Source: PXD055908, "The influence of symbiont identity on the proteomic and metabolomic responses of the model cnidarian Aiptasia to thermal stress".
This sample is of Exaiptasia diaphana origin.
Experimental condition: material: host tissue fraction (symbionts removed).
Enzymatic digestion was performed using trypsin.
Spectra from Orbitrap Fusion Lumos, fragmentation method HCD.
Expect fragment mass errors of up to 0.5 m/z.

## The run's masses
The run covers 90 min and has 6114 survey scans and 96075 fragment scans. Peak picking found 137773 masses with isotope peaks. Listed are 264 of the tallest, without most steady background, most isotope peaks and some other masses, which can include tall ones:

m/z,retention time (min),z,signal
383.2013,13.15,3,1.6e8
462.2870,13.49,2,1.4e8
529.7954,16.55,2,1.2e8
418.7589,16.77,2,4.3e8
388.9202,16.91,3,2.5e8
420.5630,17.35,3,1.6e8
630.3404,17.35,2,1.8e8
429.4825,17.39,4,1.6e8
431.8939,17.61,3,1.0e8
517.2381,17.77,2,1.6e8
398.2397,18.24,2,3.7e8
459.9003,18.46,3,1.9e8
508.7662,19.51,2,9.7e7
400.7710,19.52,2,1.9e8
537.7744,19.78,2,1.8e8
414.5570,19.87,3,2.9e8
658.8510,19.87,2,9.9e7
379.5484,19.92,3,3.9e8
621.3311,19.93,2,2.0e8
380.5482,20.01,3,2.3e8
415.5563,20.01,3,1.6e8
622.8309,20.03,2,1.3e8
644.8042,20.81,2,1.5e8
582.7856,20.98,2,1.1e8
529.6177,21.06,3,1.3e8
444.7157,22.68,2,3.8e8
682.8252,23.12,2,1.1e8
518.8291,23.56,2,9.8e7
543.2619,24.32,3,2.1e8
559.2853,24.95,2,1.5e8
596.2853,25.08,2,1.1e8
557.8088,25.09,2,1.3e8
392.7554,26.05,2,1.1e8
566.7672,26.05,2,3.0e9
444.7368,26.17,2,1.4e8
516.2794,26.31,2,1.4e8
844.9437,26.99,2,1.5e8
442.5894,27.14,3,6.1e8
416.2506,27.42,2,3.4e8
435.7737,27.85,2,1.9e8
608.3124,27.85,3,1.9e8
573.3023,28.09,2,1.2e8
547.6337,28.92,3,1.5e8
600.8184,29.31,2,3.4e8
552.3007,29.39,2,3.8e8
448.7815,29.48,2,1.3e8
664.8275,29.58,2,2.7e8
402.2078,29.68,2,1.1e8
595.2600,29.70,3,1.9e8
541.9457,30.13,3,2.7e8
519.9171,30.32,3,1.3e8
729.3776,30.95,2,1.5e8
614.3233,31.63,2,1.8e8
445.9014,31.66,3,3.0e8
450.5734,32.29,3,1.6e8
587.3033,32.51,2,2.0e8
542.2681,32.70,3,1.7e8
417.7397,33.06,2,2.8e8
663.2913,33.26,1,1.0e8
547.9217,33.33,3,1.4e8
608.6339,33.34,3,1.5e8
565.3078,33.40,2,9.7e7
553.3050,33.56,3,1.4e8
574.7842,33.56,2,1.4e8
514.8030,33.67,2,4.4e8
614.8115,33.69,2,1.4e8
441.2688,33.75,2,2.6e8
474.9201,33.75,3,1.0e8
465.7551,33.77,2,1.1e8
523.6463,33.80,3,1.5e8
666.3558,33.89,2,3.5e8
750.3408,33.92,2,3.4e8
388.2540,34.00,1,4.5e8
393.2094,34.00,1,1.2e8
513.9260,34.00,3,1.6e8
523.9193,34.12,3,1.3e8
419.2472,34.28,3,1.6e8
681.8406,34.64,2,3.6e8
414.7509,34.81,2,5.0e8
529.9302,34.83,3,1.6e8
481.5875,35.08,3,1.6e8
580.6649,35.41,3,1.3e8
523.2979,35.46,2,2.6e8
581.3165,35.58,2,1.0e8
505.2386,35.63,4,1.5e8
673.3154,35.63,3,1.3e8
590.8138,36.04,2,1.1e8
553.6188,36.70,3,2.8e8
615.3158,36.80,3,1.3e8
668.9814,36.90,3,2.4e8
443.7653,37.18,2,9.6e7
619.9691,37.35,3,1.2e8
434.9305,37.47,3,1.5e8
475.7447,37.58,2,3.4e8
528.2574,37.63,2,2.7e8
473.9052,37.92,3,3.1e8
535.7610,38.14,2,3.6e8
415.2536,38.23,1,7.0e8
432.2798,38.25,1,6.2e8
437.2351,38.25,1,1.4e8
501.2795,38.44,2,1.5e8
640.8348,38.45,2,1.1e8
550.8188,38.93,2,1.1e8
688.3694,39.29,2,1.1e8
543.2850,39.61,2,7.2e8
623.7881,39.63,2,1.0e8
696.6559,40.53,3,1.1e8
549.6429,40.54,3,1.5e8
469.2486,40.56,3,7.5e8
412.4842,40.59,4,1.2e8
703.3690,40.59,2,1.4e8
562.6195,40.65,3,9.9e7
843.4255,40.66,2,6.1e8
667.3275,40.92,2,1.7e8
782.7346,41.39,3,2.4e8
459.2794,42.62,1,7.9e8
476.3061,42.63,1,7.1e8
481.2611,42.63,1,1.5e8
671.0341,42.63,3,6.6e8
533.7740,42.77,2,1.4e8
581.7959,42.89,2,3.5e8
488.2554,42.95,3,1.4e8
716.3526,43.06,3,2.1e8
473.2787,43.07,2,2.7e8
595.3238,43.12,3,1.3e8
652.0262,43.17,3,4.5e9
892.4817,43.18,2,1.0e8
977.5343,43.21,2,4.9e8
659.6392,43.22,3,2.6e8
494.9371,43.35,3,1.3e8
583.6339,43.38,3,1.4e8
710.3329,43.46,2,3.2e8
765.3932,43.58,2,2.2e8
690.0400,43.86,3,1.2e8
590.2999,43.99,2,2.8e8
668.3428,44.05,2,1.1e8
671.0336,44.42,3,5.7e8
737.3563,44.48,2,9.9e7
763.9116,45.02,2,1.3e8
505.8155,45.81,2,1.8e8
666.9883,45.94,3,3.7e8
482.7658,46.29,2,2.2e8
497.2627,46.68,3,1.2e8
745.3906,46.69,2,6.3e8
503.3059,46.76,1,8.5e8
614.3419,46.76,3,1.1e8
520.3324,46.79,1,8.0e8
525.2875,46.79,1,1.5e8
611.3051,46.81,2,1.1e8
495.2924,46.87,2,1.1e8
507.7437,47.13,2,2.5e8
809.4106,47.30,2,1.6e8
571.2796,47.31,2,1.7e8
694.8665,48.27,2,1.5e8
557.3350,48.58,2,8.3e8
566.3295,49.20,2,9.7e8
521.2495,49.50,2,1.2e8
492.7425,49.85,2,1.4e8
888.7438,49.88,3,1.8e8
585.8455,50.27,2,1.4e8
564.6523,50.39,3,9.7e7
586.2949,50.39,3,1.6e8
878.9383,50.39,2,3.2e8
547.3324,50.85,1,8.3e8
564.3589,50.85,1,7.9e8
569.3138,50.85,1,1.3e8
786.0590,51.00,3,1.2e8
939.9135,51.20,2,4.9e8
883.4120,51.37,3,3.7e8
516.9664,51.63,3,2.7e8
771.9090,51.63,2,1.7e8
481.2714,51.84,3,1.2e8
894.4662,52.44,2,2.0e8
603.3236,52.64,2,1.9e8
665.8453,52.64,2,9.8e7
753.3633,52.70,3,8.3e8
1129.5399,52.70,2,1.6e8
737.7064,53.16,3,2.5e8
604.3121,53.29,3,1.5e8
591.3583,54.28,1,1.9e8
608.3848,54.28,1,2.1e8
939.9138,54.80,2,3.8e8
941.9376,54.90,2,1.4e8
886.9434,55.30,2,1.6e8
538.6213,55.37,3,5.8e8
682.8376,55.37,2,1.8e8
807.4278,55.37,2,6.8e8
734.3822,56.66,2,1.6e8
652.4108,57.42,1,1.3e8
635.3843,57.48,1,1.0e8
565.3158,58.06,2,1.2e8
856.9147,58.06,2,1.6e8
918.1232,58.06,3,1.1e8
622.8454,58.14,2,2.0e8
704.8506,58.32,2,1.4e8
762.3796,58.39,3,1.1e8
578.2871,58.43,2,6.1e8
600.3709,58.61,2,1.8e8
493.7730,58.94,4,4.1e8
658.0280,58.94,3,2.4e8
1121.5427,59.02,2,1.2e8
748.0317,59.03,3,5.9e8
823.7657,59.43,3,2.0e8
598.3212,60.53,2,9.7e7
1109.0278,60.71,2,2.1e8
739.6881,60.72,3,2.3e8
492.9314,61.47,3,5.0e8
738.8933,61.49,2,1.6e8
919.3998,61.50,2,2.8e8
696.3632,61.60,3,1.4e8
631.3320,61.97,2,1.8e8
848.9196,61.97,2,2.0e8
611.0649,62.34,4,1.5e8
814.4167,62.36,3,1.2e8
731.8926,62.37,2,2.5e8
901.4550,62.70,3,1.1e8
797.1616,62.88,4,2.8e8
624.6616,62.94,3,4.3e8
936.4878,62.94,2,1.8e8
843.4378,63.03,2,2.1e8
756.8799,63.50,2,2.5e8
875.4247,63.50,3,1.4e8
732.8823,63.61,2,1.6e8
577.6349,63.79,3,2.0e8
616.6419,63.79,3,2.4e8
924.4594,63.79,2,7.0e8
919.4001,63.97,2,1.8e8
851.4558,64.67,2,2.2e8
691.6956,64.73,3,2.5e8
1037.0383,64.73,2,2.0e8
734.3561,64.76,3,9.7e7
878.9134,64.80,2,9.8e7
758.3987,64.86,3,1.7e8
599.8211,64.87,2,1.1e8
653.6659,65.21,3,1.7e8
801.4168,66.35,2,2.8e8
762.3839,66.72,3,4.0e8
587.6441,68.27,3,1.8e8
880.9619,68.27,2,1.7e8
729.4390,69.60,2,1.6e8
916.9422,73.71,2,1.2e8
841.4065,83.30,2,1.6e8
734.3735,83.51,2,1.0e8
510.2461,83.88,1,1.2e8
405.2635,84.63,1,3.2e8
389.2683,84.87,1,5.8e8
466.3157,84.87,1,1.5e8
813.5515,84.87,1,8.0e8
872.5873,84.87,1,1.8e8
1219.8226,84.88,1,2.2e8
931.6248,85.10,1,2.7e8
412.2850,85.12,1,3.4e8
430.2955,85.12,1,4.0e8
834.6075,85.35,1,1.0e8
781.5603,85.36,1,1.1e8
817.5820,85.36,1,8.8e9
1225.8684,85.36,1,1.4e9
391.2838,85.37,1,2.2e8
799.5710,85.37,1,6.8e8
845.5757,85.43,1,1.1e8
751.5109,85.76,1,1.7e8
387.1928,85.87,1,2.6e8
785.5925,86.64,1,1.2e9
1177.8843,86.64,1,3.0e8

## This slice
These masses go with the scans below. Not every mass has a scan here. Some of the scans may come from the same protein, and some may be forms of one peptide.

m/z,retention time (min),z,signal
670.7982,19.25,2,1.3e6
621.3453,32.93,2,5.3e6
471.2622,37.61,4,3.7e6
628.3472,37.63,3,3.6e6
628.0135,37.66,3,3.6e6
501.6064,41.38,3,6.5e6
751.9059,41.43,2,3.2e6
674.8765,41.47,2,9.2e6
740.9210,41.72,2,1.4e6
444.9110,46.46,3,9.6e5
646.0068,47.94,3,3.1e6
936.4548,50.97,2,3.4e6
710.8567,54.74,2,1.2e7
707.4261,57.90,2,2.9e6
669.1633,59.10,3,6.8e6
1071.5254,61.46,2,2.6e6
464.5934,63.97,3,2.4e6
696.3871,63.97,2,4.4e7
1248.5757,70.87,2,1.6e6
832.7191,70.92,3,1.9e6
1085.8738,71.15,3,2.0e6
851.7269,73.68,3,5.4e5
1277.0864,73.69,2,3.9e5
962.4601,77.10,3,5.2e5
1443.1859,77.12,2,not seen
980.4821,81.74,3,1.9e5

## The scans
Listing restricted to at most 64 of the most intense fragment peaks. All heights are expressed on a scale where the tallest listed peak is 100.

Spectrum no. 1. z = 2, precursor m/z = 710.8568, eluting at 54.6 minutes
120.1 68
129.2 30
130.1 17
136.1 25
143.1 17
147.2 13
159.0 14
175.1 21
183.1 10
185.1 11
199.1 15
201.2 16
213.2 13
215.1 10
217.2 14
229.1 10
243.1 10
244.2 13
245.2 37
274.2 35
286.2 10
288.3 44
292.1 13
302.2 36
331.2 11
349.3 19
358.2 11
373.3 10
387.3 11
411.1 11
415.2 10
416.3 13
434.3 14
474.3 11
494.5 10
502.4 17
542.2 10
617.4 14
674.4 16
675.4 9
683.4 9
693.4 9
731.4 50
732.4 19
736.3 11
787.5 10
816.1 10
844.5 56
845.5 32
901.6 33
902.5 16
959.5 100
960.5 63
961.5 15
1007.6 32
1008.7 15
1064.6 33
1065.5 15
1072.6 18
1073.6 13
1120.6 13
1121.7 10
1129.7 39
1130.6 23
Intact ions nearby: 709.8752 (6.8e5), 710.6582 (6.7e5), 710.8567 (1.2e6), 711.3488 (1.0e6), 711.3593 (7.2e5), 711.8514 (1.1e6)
Rank 1: GSFGIDLNDEVVR
Estimated confidence: high
Other contenders: none in contention
Assigned peaks: 120.1 immonium F, 175.1 y1, 274.2 y2, 292.1 b3, 331.2 b4-H2O, 349.3 b4, 373.3 y3, 434.3 a5, 502.4 y4, 617.4 y5, 731.4 y6, 732.4 y6 iso1, 844.5 y7, 845.5 y7 iso1, 959.5 y8, 960.5 y8 iso1, 1072.6 y9, 1073.6 y9 iso1, 1129.7 y10, 1130.6 y10 iso1

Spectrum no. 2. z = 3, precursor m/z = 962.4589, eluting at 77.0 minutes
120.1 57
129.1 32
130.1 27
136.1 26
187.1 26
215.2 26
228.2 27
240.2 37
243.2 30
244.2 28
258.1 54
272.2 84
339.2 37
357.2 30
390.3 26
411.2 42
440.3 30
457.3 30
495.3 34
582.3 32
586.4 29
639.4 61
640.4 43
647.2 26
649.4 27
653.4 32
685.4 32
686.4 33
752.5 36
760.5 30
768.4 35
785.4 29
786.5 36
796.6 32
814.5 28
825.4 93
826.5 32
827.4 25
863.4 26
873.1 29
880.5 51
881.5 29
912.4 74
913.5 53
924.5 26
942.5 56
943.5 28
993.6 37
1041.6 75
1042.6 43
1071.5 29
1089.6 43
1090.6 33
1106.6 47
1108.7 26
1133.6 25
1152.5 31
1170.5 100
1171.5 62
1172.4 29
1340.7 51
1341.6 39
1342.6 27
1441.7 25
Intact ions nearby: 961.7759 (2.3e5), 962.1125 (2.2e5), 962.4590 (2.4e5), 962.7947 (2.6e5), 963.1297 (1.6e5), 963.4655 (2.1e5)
Rank 1: EQVQSLGAEFLEITGIEESGEGSGGYAK
Estimated confidence: high
Other contenders: none in contention
Assigned peaks: 120.1 immonium F, 129.1 y1-H2O, 136.1 immonium Y, 240.2 b2-H2O, 243.2 b4++, 258.1 b2, 339.2 b3-H2O, 357.2 b3, 495.3 y5, 582.3 y6, 639.4 y7, 685.4 b6, 768.4 y8, 785.4 a8, 825.4 y9, 826.5 y9 iso1, 912.4 y10, 913.5 y10 iso1, 924.5 b9-H2O, 942.5 b9, 943.5 b9 iso1, 1041.6 y11, 1042.6 y11 iso1, 1071.5 b10-H2O, 1089.6 b10, 1090.6 b10 iso1, 1152.5 b22++ or y12-H2O, 1170.5 y12, 1171.5 y12 iso1, 1340.7 y14, 1341.6 y14 iso1, 1441.7 y15

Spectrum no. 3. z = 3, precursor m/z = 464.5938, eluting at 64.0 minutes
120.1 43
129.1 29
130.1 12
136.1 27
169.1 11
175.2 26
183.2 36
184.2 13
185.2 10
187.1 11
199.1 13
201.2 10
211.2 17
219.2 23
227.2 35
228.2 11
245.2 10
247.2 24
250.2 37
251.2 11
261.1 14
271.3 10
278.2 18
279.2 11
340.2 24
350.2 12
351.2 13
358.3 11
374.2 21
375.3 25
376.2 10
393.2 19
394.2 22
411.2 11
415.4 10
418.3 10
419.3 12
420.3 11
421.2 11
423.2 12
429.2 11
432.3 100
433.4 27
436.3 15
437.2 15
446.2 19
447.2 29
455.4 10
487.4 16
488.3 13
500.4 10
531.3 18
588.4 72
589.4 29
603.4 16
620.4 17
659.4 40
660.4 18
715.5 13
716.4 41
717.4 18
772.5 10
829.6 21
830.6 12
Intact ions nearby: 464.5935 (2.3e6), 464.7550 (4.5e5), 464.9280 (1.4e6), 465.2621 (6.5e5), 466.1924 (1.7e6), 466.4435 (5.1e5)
Rank 1: VFFPEIAGVGSLR
Estimated confidence: high
Other contenders: none in contention
Assigned peaks: 120.1 immonium F, 175.2 y1, 219.2 a2, 247.2 b2, 358.3 y3-NH3 or b6-H2O++, 375.3 y3, 394.2 b3, 432.3 y4, 433.4 y4 iso1, 531.3 y5, 588.4 y6, 589.4 y6 iso1, 620.4 b5, 659.4 y7, 660.4 y7 iso1, 772.5 y8

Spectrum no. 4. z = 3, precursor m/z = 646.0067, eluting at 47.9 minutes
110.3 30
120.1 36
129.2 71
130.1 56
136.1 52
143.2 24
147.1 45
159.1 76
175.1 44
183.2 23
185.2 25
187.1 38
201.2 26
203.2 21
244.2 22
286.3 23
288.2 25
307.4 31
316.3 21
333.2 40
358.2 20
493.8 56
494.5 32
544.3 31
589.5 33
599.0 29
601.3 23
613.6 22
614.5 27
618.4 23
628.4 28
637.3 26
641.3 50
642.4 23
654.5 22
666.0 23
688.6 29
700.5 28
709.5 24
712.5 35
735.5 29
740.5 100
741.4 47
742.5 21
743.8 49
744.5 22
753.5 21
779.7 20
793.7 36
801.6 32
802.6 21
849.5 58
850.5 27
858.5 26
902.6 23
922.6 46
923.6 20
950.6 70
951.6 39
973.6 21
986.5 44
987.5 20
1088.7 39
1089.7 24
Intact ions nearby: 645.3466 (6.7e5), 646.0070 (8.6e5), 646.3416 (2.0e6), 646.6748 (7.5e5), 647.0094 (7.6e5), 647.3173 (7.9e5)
Rank 1: (pyro)-QRYPIVPIHGEGSSVWK
Estimated confidence: high
Other contenders: none in contention
Assigned peaks: 110.3 immonium H, 129.2 y1-H2O, 136.1 immonium Y, 147.1 y1, 159.1 immonium W, 316.3 y2-NH3, 333.2 y2, 493.8 y9++, 544.3 b9++, 599.0 y11++, 628.4 b11-H2O++, 637.3 b11++, 641.3 b5, 642.4 b5 iso1, 666.0 b12++, 700.5 b13-H2O++, 709.5 b13++, 740.5 b6, 741.4 b6 iso1, 849.5 y8, 850.5 y8 iso1, 950.6 b8, 951.6 b8 iso1, 986.5 y9, 987.5 y9 iso1

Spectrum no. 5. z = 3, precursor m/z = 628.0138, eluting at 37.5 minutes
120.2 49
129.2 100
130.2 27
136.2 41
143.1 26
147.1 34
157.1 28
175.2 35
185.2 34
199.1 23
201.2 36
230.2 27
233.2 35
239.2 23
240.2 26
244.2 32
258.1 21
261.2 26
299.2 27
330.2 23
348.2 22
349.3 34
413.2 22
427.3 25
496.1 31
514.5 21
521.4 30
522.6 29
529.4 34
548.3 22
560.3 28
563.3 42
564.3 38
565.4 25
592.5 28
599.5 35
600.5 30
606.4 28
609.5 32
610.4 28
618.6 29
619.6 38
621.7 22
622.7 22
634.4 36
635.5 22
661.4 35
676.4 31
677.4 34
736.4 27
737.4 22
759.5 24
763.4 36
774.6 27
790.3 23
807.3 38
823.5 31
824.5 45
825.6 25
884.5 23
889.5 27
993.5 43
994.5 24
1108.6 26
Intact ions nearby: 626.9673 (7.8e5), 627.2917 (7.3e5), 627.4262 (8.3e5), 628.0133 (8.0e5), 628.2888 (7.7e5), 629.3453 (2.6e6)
Rank 1: VRPPALEETDLLKDGTK
Estimated confidence: high
Other contenders: none in contention
Assigned peaks: 147.1 y1, 230.2 y2-H2O, 239.2 b2-NH3, 261.2 b5++, 496.1 y9++, 521.4 b5, 548.3 y5, 560.3 y10++, 606.4 a6, 634.4 b6, 661.4 y6, 763.4 b7, 774.6 y7, 889.5 y8, 993.5 b9, 994.5 b9 iso1, 1108.6 b10

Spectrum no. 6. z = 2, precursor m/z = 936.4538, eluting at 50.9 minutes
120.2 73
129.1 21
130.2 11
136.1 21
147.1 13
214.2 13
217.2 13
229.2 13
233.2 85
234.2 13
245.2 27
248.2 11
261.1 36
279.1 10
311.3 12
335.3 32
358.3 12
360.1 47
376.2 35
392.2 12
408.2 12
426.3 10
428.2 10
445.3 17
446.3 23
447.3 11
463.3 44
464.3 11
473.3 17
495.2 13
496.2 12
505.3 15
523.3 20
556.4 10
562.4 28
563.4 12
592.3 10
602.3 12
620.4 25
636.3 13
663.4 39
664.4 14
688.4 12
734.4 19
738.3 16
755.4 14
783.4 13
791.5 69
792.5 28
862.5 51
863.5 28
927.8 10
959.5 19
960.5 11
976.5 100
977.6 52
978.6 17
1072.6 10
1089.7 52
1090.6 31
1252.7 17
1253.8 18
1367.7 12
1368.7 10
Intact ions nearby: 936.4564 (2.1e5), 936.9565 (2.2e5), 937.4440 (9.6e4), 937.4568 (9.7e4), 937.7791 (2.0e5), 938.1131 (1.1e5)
Rank 1: FLDEDYINAGATVQSTK
Estimated confidence: high
Other contenders: none in contention
Assigned peaks: 129.1 y1-H2O, 136.1 immonium Y, 147.1 y1, 233.2 a2, 248.2 y2, 261.1 b2, 335.3 y3, 358.3 b3-H2O, 376.2 b3, 445.3 y4-H2O, 446.3 y4-NH3, 463.3 y4, 464.3 y4 iso1, 505.3 b4, 562.4 y5, 563.4 y5 iso1, 592.3 a5, 602.3 b5-H2O, 620.4 b5, 663.4 y6, 664.4 y6 iso1, 734.4 y7, 755.4 a6, 783.4 b6, 791.5 y8, 792.5 y8 iso1, 862.5 y9, 863.5 y9 iso1, 927.8 precursor-H2O++, 959.5 y10-NH3, 960.5 y10-NH3 iso1, 976.5 y10, 977.6 y10 iso1, 1072.6 y11-NH3, 1089.7 y11, 1090.6 y11 iso1, 1252.7 y12, 1367.7 y13, 1368.7 y13 iso1

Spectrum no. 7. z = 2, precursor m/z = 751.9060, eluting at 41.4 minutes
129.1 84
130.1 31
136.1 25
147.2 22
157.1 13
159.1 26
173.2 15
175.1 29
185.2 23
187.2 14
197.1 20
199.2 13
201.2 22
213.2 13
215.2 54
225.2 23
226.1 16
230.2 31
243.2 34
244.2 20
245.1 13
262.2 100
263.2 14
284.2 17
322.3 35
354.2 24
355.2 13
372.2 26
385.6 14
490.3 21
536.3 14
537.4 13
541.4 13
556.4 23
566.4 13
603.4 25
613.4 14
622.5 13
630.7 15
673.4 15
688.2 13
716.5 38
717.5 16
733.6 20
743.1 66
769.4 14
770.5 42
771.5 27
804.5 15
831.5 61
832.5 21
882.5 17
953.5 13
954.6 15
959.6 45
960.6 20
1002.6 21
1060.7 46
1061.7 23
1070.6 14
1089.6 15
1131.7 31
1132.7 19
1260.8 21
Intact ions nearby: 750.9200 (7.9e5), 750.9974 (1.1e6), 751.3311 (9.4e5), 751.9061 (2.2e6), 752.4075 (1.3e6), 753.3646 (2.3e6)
Rank 1: ELEATKDLILDSR
Estimated confidence: high
Other contenders: none in contention
Assigned peaks: 157.1 y1-H2O, 175.1 y1, 215.2 a2, 225.2 b2-H2O, 243.2 b2, 262.2 y2, 354.2 b3-H2O, 372.2 b3, 490.3 y4, 566.4 y10++, 603.4 y5, 716.5 y6, 717.5 y6 iso1, 743.1 precursor-H2O++, 769.4 b7-H2O, 831.5 y7, 832.5 y7 iso1, 882.5 b8-H2O, 959.6 y8, 960.6 y8 iso1, 1060.7 y9, 1061.7 y9 iso1, 1131.7 y10, 1132.7 y10 iso1, 1260.8 y11

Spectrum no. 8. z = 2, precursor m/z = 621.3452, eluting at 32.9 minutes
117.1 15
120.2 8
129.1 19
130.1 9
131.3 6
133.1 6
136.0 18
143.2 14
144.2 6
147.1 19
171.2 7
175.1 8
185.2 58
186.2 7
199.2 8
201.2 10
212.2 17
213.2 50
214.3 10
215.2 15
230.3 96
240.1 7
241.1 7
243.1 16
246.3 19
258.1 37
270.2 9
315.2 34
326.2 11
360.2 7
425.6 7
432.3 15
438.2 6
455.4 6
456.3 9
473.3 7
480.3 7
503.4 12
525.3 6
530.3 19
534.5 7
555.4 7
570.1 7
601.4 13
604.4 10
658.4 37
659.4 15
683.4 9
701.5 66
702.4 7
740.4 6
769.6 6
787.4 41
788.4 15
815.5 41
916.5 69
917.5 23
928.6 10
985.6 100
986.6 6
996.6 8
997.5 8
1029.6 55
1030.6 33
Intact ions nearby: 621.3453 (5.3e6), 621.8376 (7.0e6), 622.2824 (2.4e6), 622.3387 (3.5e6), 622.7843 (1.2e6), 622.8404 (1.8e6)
Rank 1: VIIEEGAGLNAR
Estimated confidence: high
Other contenders: none in contention
Assigned peaks: 175.1 y1, 185.2 a2, 213.2 b2, 246.3 y2, 326.2 b3, 360.2 y3, 455.4 b4, 456.3 y4-NH3, 473.3 y4, 530.3 y5, 601.4 y6, 658.4 y7, 659.4 y7 iso1, 769.6 b8, 787.4 y8, 788.4 y8 iso1, 916.5 y9, 917.5 y9 iso1, 996.6 b10, 1029.6 y10, 1030.6 y10 iso1

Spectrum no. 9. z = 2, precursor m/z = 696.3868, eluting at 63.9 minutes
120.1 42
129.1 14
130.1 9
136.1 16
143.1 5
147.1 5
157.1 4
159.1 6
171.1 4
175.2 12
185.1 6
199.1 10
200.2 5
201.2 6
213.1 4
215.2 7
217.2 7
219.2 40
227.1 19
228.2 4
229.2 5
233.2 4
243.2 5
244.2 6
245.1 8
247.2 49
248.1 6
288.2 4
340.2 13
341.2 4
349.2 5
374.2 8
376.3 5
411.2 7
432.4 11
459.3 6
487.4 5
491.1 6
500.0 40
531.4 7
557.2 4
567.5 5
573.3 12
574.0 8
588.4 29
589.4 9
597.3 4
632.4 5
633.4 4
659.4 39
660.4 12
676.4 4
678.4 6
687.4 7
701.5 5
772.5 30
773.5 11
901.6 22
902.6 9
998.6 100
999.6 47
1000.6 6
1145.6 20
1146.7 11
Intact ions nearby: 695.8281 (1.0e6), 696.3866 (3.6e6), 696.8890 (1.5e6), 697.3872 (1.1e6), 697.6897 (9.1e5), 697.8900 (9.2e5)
The same neutral mass as scan 3, at another charge and at about the same time. Shared peaks include scan 3's b2, y1, y4, y5, y6, y7 and y8.
Rank 1: VFFPEIAGVGSLR
Estimated confidence: high
Other contenders: none in contention
Assigned peaks: 120.1 immonium F, 157.1 y1-H2O, 175.2 y1, 219.2 a2, 229.2 b2-H2O, 247.2 b2, 288.2 y2, 376.3 b3-H2O, 432.4 y4, 500.0 y10++, 531.4 y5, 573.3 y11++, 588.4 y6, 589.4 y6 iso1, 659.4 y7, 660.4 y7 iso1, 687.4 precursor-H2O++, 772.5 y8, 773.5 y8 iso1, 901.6 y9, 902.6 y9 iso1, 998.6 y10, 999.6 y10 iso1, 1145.6 y11, 1146.7 y11 iso1

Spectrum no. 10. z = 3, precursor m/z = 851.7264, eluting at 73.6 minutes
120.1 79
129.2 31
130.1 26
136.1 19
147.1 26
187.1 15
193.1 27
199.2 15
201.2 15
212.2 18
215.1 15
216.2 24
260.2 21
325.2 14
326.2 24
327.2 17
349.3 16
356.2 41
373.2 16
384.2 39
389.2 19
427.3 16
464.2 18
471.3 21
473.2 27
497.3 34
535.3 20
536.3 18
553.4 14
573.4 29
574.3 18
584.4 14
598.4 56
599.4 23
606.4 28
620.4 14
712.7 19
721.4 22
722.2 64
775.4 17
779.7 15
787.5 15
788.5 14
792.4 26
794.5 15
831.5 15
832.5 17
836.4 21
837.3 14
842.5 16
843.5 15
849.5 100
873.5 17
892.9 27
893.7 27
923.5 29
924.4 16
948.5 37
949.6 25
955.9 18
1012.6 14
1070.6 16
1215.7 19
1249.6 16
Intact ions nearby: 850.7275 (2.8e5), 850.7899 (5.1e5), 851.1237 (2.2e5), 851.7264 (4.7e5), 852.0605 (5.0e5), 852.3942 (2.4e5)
Rank 1: (cam)-YYLTPVEFFSGDEVGADAADTTK
Estimated confidence: medium
Other contenders: none in contention
Assigned peaks: 120.1 immonium F, 129.2 y1-H2O, 136.1 immonium Y, 147.1 y1, 349.3 y3, 356.2 a2, 384.2 b2, 464.2 y4, 497.3 b3, 535.3 y5, 598.4 b4, 599.4 b4 iso1, 606.4 y6, 721.4 y7, 775.4 y8-NH3, 792.4 y8, 794.5 b6 or b13-H2O++, 849.5 y9, 923.5 b7, 924.4 b7 iso1, 948.5 y10, 949.6 y10 iso1, 1070.6 b8, 1249.6 y13

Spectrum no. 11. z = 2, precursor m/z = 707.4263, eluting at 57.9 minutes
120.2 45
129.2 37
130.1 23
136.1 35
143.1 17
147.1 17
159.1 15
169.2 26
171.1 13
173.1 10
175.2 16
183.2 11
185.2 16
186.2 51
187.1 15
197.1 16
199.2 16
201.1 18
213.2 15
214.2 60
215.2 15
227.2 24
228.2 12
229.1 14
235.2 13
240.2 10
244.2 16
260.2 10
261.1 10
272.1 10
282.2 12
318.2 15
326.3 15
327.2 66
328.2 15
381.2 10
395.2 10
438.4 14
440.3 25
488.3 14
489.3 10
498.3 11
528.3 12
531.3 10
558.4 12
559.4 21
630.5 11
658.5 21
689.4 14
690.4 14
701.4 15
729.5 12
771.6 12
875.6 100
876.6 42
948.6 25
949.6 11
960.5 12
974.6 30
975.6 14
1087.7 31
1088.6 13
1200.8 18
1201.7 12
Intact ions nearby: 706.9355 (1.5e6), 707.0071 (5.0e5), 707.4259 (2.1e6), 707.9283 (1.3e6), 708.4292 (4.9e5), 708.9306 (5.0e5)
Rank 1: NVIIVPGYGLAVAK
Estimated confidence: fairly high
Other contenders: none in contention
Assigned peaks: 129.2 y1-H2O, 136.1 immonium Y, 147.1 y1, 186.2 a2, 197.1 b2-NH3, 201.1 y2-NH3, 214.2 b2, 327.2 b3, 438.4 y9++, 440.3 b4, 558.4 y6, 875.6 y9, 876.6 y9 iso1, 974.6 y10, 975.6 y10 iso1, 1087.7 y11, 1088.6 y11 iso1, 1200.8 y12, 1201.7 y12 iso1

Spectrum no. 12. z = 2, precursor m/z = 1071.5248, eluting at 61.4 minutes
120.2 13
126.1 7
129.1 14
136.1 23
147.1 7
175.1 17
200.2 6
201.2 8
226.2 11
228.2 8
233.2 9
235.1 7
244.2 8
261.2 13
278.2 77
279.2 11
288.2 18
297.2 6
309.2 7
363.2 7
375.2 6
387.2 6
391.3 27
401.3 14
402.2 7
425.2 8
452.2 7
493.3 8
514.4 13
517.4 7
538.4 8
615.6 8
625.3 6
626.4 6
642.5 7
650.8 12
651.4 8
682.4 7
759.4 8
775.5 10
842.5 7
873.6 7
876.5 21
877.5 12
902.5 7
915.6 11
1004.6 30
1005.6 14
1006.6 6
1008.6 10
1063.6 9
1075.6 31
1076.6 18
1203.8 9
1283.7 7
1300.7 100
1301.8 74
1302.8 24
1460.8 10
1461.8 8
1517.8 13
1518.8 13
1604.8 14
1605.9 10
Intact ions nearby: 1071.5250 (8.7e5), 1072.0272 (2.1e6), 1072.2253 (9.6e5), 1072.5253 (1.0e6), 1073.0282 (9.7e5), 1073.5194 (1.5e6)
Rank 1: YNIFSGC(cam)PQAQTC(cam)TIILR
Estimated confidence: high
Other contenders: none in contention
Assigned peaks: 120.2 immonium F, 175.1 y1, 261.2 b2-NH3, 278.2 b2, 288.2 y2, 363.2 a3, 391.3 b3, 401.3 y3, 514.4 y4, 615.6 y5, 625.3 b5, 650.8 y11++, 682.4 b6, 759.4 y13++, 775.5 y6, 842.5 b7, 876.5 y7, 877.5 y7 iso1, 1004.6 y8, 1005.6 y8 iso1, 1075.6 y9, 1076.6 y9 iso1, 1203.8 y10, 1283.7 y11-NH3, 1300.7 y11, 1301.8 y11 iso1, 1460.8 y12, 1461.8 y12 iso1, 1517.8 y13, 1518.8 y13 iso1, 1604.8 y14, 1605.9 y14 iso1

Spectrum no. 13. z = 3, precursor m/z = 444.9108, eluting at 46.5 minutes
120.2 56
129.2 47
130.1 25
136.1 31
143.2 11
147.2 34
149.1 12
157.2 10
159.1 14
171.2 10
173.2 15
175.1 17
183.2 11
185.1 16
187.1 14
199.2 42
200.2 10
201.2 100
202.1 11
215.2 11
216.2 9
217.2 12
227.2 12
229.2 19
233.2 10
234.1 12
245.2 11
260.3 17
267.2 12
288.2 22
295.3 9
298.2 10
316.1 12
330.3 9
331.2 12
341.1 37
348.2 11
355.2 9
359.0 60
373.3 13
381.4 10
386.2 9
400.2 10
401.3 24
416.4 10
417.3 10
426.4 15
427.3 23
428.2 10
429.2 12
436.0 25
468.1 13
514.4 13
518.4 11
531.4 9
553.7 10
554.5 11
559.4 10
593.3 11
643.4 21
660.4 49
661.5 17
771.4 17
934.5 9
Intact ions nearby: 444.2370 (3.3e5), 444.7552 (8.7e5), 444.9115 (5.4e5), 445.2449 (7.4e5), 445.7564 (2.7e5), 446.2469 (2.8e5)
Rank 1: LIATYKDFFSK
Estimated confidence: high
Other contenders: none in contention
Assigned peaks: 120.2 immonium F, 129.2 y1-H2O, 136.1 immonium Y, 147.2 y1, 199.2 a2, 227.2 b2, 234.1 y2, 298.2 b3, 381.4 y3 or b4-H2O, 386.2 y6++, 468.1 y7++ or b8-H2O++, 518.4 y8++, 643.4 y5, 771.4 y6, 934.5 y7

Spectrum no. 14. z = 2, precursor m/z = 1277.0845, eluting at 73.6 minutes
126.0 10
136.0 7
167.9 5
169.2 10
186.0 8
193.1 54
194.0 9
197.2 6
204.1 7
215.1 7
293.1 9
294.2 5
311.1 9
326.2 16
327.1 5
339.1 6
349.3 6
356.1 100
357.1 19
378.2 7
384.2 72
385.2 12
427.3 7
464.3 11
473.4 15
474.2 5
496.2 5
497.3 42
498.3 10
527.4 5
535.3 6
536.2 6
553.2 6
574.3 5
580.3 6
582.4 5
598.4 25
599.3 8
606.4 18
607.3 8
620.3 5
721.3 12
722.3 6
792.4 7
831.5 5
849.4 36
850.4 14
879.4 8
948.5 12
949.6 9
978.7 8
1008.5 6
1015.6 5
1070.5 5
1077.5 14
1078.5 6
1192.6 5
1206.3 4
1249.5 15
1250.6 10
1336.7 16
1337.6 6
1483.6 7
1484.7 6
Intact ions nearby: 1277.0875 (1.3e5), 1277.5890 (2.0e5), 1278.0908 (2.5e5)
Rank 1: (cam)-YYLTPVEFFSGDEVGADAADTTK
Estimated confidence: medium
Other contenders: none in contention
Assigned peaks: 136.0 immonium Y, 193.1 a1, 349.3 y3, 356.1 a2, 384.2 b2, 385.2 b2 iso1, 464.3 y4, 497.3 b3, 498.3 b3 iso1, 535.3 y5, 580.3 b4-H2O, 598.4 b4, 599.3 b4 iso1, 606.4 y6, 607.3 y6 iso1, 721.3 y7, 722.3 y7 iso1, 792.4 y8, 831.5 y9-H2O, 849.4 y9, 850.4 y9 iso1, 948.5 y10, 949.6 y10 iso1, 978.7 y19++, 1070.5 b8, 1077.5 y11, 1078.5 y11 iso1, 1192.6 y12, 1249.5 y13, 1250.6 y13 iso1, 1336.7 y14, 1337.6 y14 iso1, 1483.6 y15, 1484.7 y15 iso1

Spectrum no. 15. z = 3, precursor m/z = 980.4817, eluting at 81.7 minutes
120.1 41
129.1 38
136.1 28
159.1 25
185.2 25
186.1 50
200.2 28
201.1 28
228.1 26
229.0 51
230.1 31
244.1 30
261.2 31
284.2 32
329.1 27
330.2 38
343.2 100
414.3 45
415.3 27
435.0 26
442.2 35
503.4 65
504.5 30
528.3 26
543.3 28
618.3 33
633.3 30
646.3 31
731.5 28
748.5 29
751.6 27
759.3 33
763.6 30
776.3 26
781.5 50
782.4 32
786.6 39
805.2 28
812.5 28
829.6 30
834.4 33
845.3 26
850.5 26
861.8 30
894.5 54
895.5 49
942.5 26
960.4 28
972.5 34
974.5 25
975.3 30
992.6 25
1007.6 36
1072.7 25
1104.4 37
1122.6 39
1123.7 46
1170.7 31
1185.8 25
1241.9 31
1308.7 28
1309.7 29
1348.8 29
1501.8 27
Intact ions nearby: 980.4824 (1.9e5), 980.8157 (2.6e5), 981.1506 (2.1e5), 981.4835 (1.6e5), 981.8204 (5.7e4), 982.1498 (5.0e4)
Rank 1: LDNVQEYQNIVDAEWDILYDKLDK
Estimated confidence: high
Other contenders: none in contention
Assigned peaks: 129.1 y1-H2O, 136.1 immonium Y, 159.1 immonium W, 229.0 b2, 244.1 y2-H2O, 343.2 b3, 442.2 b4, 503.4 y4, 504.5 y4 iso1, 618.3 y5, 781.5 y6, 782.4 y6 iso1, 812.5 y13++, 845.3 b7-NH3, 861.8 y14++, 894.5 y7, 972.5 b8-H2O, 974.5 precursor-H2O+++, 975.3 y16++, 1007.6 y8, 1104.4 b9, 1122.6 y9, 1185.8 y19++, 1308.7 y10, 1309.7 y10 iso1

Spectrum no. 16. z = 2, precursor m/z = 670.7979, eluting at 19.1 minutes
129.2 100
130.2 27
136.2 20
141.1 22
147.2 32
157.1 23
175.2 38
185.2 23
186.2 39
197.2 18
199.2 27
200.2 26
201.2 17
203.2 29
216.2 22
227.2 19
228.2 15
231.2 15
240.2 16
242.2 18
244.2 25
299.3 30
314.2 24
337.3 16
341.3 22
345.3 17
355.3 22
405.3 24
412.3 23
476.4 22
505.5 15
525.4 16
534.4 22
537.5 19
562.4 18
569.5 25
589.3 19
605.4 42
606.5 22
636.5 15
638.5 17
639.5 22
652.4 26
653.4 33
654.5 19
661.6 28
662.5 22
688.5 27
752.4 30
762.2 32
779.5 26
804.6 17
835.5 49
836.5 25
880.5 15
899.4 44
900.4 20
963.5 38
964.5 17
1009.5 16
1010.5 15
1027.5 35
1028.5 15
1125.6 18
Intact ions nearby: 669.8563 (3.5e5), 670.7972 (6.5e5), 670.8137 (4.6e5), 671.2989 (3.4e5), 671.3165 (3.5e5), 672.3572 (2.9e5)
Rank 1: GGAQQFM(ox)AETER
Estimated confidence: high
Other contenders: none in contention
Assigned peaks: 157.1 y1-H2O, 175.2 y1, 186.2 b3, 314.2 b4, 405.3 y3, 534.4 y4, 589.3 b6, 605.4 y5, 606.5 y5 iso1, 752.4 y6, 899.4 y7, 900.4 y7 iso1, 1009.5 y8-H2O or a10, 1027.5 y8, 1028.5 y8 iso1

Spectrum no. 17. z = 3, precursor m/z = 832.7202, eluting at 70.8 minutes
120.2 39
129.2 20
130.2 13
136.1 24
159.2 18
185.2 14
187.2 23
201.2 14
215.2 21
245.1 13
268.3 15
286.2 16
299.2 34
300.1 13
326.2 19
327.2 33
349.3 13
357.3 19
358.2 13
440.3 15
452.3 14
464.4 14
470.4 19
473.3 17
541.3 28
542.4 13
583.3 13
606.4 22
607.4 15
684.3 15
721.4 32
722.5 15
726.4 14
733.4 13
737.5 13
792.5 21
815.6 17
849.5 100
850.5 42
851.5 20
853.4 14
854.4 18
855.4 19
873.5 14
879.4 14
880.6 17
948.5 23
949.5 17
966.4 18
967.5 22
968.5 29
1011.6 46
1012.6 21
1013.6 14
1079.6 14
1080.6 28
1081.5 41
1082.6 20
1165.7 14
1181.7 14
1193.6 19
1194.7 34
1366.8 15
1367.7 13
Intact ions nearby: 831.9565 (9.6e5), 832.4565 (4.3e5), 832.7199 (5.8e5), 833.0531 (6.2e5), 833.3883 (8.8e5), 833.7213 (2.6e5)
Rank 1: YYLTPVEFFSGDEVGADAADTTK
Estimated confidence: high
Other contenders: none in contention
Assigned peaks: 120.2 immonium F, 129.2 y1-H2O, 136.1 immonium Y, 268.3 y5++, 299.2 a2, 327.2 b2, 349.3 y3, 440.3 b3, 464.4 y4, 541.3 b4, 542.4 b4 iso1, 606.4 y6, 721.4 y7, 722.5 y7 iso1, 733.4 y15-H2O++, 737.5 b6, 792.5 y8, 849.5 y9, 850.5 y9 iso1, 879.4 b16-H2O++, 880.6 y17++, 948.5 y10, 949.5 y10 iso1

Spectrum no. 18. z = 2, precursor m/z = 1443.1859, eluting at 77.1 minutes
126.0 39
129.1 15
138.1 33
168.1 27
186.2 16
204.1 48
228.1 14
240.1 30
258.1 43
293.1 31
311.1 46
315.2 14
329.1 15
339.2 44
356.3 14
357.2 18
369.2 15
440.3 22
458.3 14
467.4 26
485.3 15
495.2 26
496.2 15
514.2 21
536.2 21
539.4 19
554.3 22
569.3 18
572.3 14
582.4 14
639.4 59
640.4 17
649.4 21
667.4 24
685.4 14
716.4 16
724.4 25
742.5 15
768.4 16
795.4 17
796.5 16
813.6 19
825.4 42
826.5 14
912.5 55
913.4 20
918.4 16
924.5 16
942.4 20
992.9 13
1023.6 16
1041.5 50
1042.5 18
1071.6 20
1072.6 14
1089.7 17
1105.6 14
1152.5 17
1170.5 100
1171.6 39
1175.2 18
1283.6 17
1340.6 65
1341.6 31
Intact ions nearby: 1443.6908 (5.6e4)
The same neutral mass as scan 2, in a different charge state and at about the same time. Shared peaks include that scan's y6, y7, y8, y9, y10, y11, y12 and y14.
Rank 1: EQVQSLGAEFLEITGIEESGEGSGGYAK
Estimated confidence: high
Other contenders: none in contention
Assigned peaks: 129.1 y1-H2O, 240.1 b2-H2O, 258.1 b2, 329.1 a3, 339.2 b3-H2O, 357.2 b3, 467.4 b4-H2O, 485.3 b4, 495.2 y5, 554.3 b5-H2O, 572.3 b5, 582.4 y6, 639.4 y7, 640.4 y7 iso1, 667.4 b6-H2O, 685.4 b6, 724.4 b7-H2O, 742.5 b7, 768.4 y8, 795.4 b8-H2O, 813.6 b8, 825.4 y9, 826.5 y9 iso1, 912.5 y10, 913.4 y10 iso1, 924.5 b9-H2O, 942.4 b9, 1041.5 y11, 1042.5 y11 iso1, 1071.6 b10-H2O, 1089.7 b10, 1152.5 y12-H2O, 1170.5 y12, 1171.6 y12 iso1, 1283.6 y13, 1340.6 y14, 1341.6 y14 iso1

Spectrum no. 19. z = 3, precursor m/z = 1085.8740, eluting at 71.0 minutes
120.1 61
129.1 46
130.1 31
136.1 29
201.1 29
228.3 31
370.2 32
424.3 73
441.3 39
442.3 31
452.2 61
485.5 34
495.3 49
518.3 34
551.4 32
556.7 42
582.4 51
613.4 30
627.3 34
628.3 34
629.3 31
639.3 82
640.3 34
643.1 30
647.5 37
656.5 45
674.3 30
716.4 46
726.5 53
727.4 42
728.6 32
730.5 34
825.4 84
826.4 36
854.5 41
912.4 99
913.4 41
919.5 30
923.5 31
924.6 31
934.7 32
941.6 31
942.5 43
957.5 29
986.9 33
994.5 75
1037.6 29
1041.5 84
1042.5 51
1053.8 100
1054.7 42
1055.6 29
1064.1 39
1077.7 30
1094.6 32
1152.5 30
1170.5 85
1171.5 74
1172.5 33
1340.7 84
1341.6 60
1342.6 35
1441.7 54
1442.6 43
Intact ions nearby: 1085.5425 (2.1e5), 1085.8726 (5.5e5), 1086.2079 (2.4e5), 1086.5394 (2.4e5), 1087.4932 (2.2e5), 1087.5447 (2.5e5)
Rank 1: AAVKEQVQSLGAEFLEITGIEESGEGSGGYAK as its M+1 isotope
Estimated confidence: high
Other contenders: none in contention
Assigned peaks: 120.1 immonium F, 129.1 y1-H2O, 136.1 immonium Y, 201.1 y2-NH3, 370.2 b4, 495.3 y5, 582.4 y6, 639.3 y7, 640.3 y7 iso1, 656.5 b13++, 726.5 b7, 825.4 y9, 826.4 y9 iso1, 854.5 b8, 912.4 y10, 913.4 y10 iso1, 923.5 b9-H2O, 941.6 b9, 957.5 b18++, 986.9 b19++, 1037.6 b10-NH3, 1041.5 y11, 1042.5 y11 iso1, 1170.5 y12, 1171.5 y12 iso1, 1340.7 y14, 1341.6 y14 iso1, 1441.7 y15, 1442.6 y15 iso1

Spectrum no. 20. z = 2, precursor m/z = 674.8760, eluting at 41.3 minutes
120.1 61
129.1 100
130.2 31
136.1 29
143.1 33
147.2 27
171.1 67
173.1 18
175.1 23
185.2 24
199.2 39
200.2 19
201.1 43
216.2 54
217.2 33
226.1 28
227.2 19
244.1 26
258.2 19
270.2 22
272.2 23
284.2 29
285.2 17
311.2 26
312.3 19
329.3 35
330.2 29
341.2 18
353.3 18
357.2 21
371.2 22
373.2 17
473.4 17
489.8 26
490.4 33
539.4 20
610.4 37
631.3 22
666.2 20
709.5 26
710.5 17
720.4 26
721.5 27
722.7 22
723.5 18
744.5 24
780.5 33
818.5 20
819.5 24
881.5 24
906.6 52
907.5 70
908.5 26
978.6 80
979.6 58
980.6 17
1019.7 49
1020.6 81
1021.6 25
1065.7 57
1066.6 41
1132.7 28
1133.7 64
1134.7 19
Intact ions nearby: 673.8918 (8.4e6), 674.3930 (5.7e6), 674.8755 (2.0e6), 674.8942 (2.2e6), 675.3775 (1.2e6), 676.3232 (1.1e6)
Rank 1: VAISPTAVAQYTK
Estimated confidence: high
Other contenders: none in contention
Assigned peaks: 129.1 y1-H2O, 136.1 immonium Y, 143.1 a2, 147.2 y1, 171.1 b2, 284.2 b3, 353.3 b4-H2O, 371.2 b4, 489.8 y9++, 539.4 y4, 610.4 y5, 709.5 y6, 721.5 b8-H2O, 780.5 y7, 881.5 y8, 978.6 y9, 979.6 y9 iso1, 1065.7 y10, 1066.6 y10 iso1

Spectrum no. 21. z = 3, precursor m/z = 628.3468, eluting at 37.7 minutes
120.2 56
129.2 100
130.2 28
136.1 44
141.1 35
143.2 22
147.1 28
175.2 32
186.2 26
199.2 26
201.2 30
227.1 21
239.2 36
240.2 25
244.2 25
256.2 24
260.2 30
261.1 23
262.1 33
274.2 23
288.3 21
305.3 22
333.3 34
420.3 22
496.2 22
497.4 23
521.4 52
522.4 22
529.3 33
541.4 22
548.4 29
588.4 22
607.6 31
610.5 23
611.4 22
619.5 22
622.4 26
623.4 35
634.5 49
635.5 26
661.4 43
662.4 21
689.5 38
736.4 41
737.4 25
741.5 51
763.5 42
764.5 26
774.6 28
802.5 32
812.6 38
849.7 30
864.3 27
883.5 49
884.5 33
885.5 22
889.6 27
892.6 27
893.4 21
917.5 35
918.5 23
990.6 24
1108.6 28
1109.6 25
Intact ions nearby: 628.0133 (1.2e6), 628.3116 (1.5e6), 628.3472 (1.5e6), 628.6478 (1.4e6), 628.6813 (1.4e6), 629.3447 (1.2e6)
Rank 1: VRPPALEETDLLKDGTK as its M+1 isotope
Estimated confidence: high
Other contenders: none in contention
Assigned peaks: 147.1 y1, 256.2 b2, 288.3 y3-NH3, 305.3 y3, 420.3 y4, 496.2 y9++, 497.4 b9++, 521.4 b5, 522.4 b5 iso1, 548.4 y5, 622.4 precursor-H2O+++, 634.5 b6, 635.5 b6 iso1, 661.4 y6, 662.4 y6 iso1, 763.5 b7, 764.5 b7 iso1, 774.6 y7, 889.6 y8, 892.6 b8, 990.6 y9, 1108.6 b10, 1109.6 b10 iso1

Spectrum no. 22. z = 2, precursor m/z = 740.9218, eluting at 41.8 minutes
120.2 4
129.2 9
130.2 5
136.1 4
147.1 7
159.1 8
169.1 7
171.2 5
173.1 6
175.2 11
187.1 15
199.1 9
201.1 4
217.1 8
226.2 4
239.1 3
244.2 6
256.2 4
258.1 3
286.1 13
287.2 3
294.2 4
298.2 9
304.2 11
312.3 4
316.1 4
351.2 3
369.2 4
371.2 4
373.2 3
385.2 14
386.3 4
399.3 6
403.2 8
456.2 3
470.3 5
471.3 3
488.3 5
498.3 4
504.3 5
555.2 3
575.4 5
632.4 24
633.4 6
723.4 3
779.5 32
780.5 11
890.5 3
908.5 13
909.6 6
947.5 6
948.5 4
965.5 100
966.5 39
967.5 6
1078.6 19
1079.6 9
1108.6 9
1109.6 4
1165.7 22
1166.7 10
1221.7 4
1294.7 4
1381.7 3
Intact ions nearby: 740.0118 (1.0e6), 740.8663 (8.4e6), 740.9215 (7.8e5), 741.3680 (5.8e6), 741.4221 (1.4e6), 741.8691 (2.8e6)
Compared with scan 5, the neutral mass is about 401.19 Da lighter. Shared peaks include that scan's b10 and y1. Shifted by that mass: that scan's y7 to 373.2 (y3 here), y8 to 488.3 (y4 here).
Rank 1: VRPPALEETDLLK
Estimated confidence: fairly high
Other contenders: none in contention
Assigned peaks: 129.2 y1-H2O, 147.1 y1, 239.1 b2-NH3, 256.2 b2, 373.2 y3, 470.3 y4-H2O, 488.3 y4, 504.3 b5-NH3, 965.5 a9, 1108.6 b10, 1109.6 b10 iso1, 1221.7 b11, 1381.7 y12

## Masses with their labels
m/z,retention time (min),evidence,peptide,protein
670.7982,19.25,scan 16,GGAQQFM(ox)AETER,CCT-eta (A0A913X485)
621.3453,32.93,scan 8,VIIEEGAGLNAR,"NAD(P) transhydrogenase, mitochondrial (A0A913XUK3)"
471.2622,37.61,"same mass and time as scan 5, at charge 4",VRPPALEETDLLKDGTK,"NAD(P) transhydrogenase, mitochondrial (A0A913XUK3)"
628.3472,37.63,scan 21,VRPPALEETDLLKDGTK as its M+1 isotope,"NAD(P) transhydrogenase, mitochondrial (A0A913XUK3)"
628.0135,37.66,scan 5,VRPPALEETDLLKDGTK,"NAD(P) transhydrogenase, mitochondrial (A0A913XUK3)"
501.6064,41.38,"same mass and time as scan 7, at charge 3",ELEATKDLILDSR,Uncharacterized protein (A0A913X4C4)
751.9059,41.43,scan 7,ELEATKDLILDSR,Uncharacterized protein (A0A913X4C4)
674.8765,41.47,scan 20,VAISPTAVAQYTK,"NAD(P) transhydrogenase, mitochondrial (A0A913XUK3)"
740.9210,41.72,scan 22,VRPPALEETDLLK,"NAD(P) transhydrogenase, mitochondrial (A0A913XUK3)"
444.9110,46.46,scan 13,LIATYKDFFSK,CCT-eta (A0A913X485)
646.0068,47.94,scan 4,(pyro)-QRYPIVPIHGEGSSVWK,Uncharacterized protein (A0A913X4C4)
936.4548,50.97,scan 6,FLDEDYINAGATVQSTK,"NAD(P) transhydrogenase, mitochondrial (A0A913XUK3)"
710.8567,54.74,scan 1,GSFGIDLNDEVVR,"NAD(P) transhydrogenase, mitochondrial (A0A913XUK3)"
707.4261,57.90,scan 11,NVIIVPGYGLAVAK,"NAD(P) transhydrogenase, mitochondrial (A0A913XUK3)"
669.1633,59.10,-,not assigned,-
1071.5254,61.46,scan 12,YNIFSGC(cam)PQAQTC(cam)TIILR,CCT-eta (A0A913X485)
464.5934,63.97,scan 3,VFFPEIAGVGSLR,Uncharacterized protein (A0A913X4C4)
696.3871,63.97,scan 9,VFFPEIAGVGSLR,Uncharacterized protein (A0A913X4C4)
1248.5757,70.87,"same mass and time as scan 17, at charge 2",YYLTPVEFFSGDEVGADAADTTK,Uncharacterized protein (A0A913X4C4)
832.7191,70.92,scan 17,YYLTPVEFFSGDEVGADAADTTK,Uncharacterized protein (A0A913X4C4)
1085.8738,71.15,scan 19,AAVKEQVQSLGAEFLEITGIEESGEGSGGYAK as its M+1 isotope,"NAD(P) transhydrogenase, mitochondrial (A0A913XUK3)"
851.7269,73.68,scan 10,(cam)-YYLTPVEFFSGDEVGADAADTTK (uncertain),"Uncharacterized protein (A0A913X4C4), if the peptide is right"
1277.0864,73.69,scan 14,(cam)-YYLTPVEFFSGDEVGADAADTTK (uncertain),"Uncharacterized protein (A0A913X4C4), if the peptide is right"
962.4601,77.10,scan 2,EQVQSLGAEFLEITGIEESGEGSGGYAK,"NAD(P) transhydrogenase, mitochondrial (A0A913XUK3)"
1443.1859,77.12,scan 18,EQVQSLGAEFLEITGIEESGEGSGGYAK,"NAD(P) transhydrogenase, mitochondrial (A0A913XUK3)"
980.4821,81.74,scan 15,LDNVQEYQNIVDAEWDILYDKLDK,CCT-eta (A0A913X485)

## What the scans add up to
- Scans 1, 2, 5, 6, 8, 11, 18, 19, 20, 21 and 22: 9 peptides of NAD(P) transhydrogenase, mitochondrial (A0A913XUK3). These scans cover residues 94-106, 111-139, 151-167, 277-308, 422-434 and 931-944 of its 1092 residues.
- Scans 3, 4, 7, 9 and 17: 4 peptides of Uncharacterized protein (A0A913X4C4). These scans cover residues 505-527 and 549-591 of its 704 residues. Scans 10 and 14 may belong here too.
- Scans 12, 13, 15 and 16: 4 peptides of CCT-eta (A0A913X485). These scans cover residues 17-27, 107-130 and 208-237 of its 395 residues.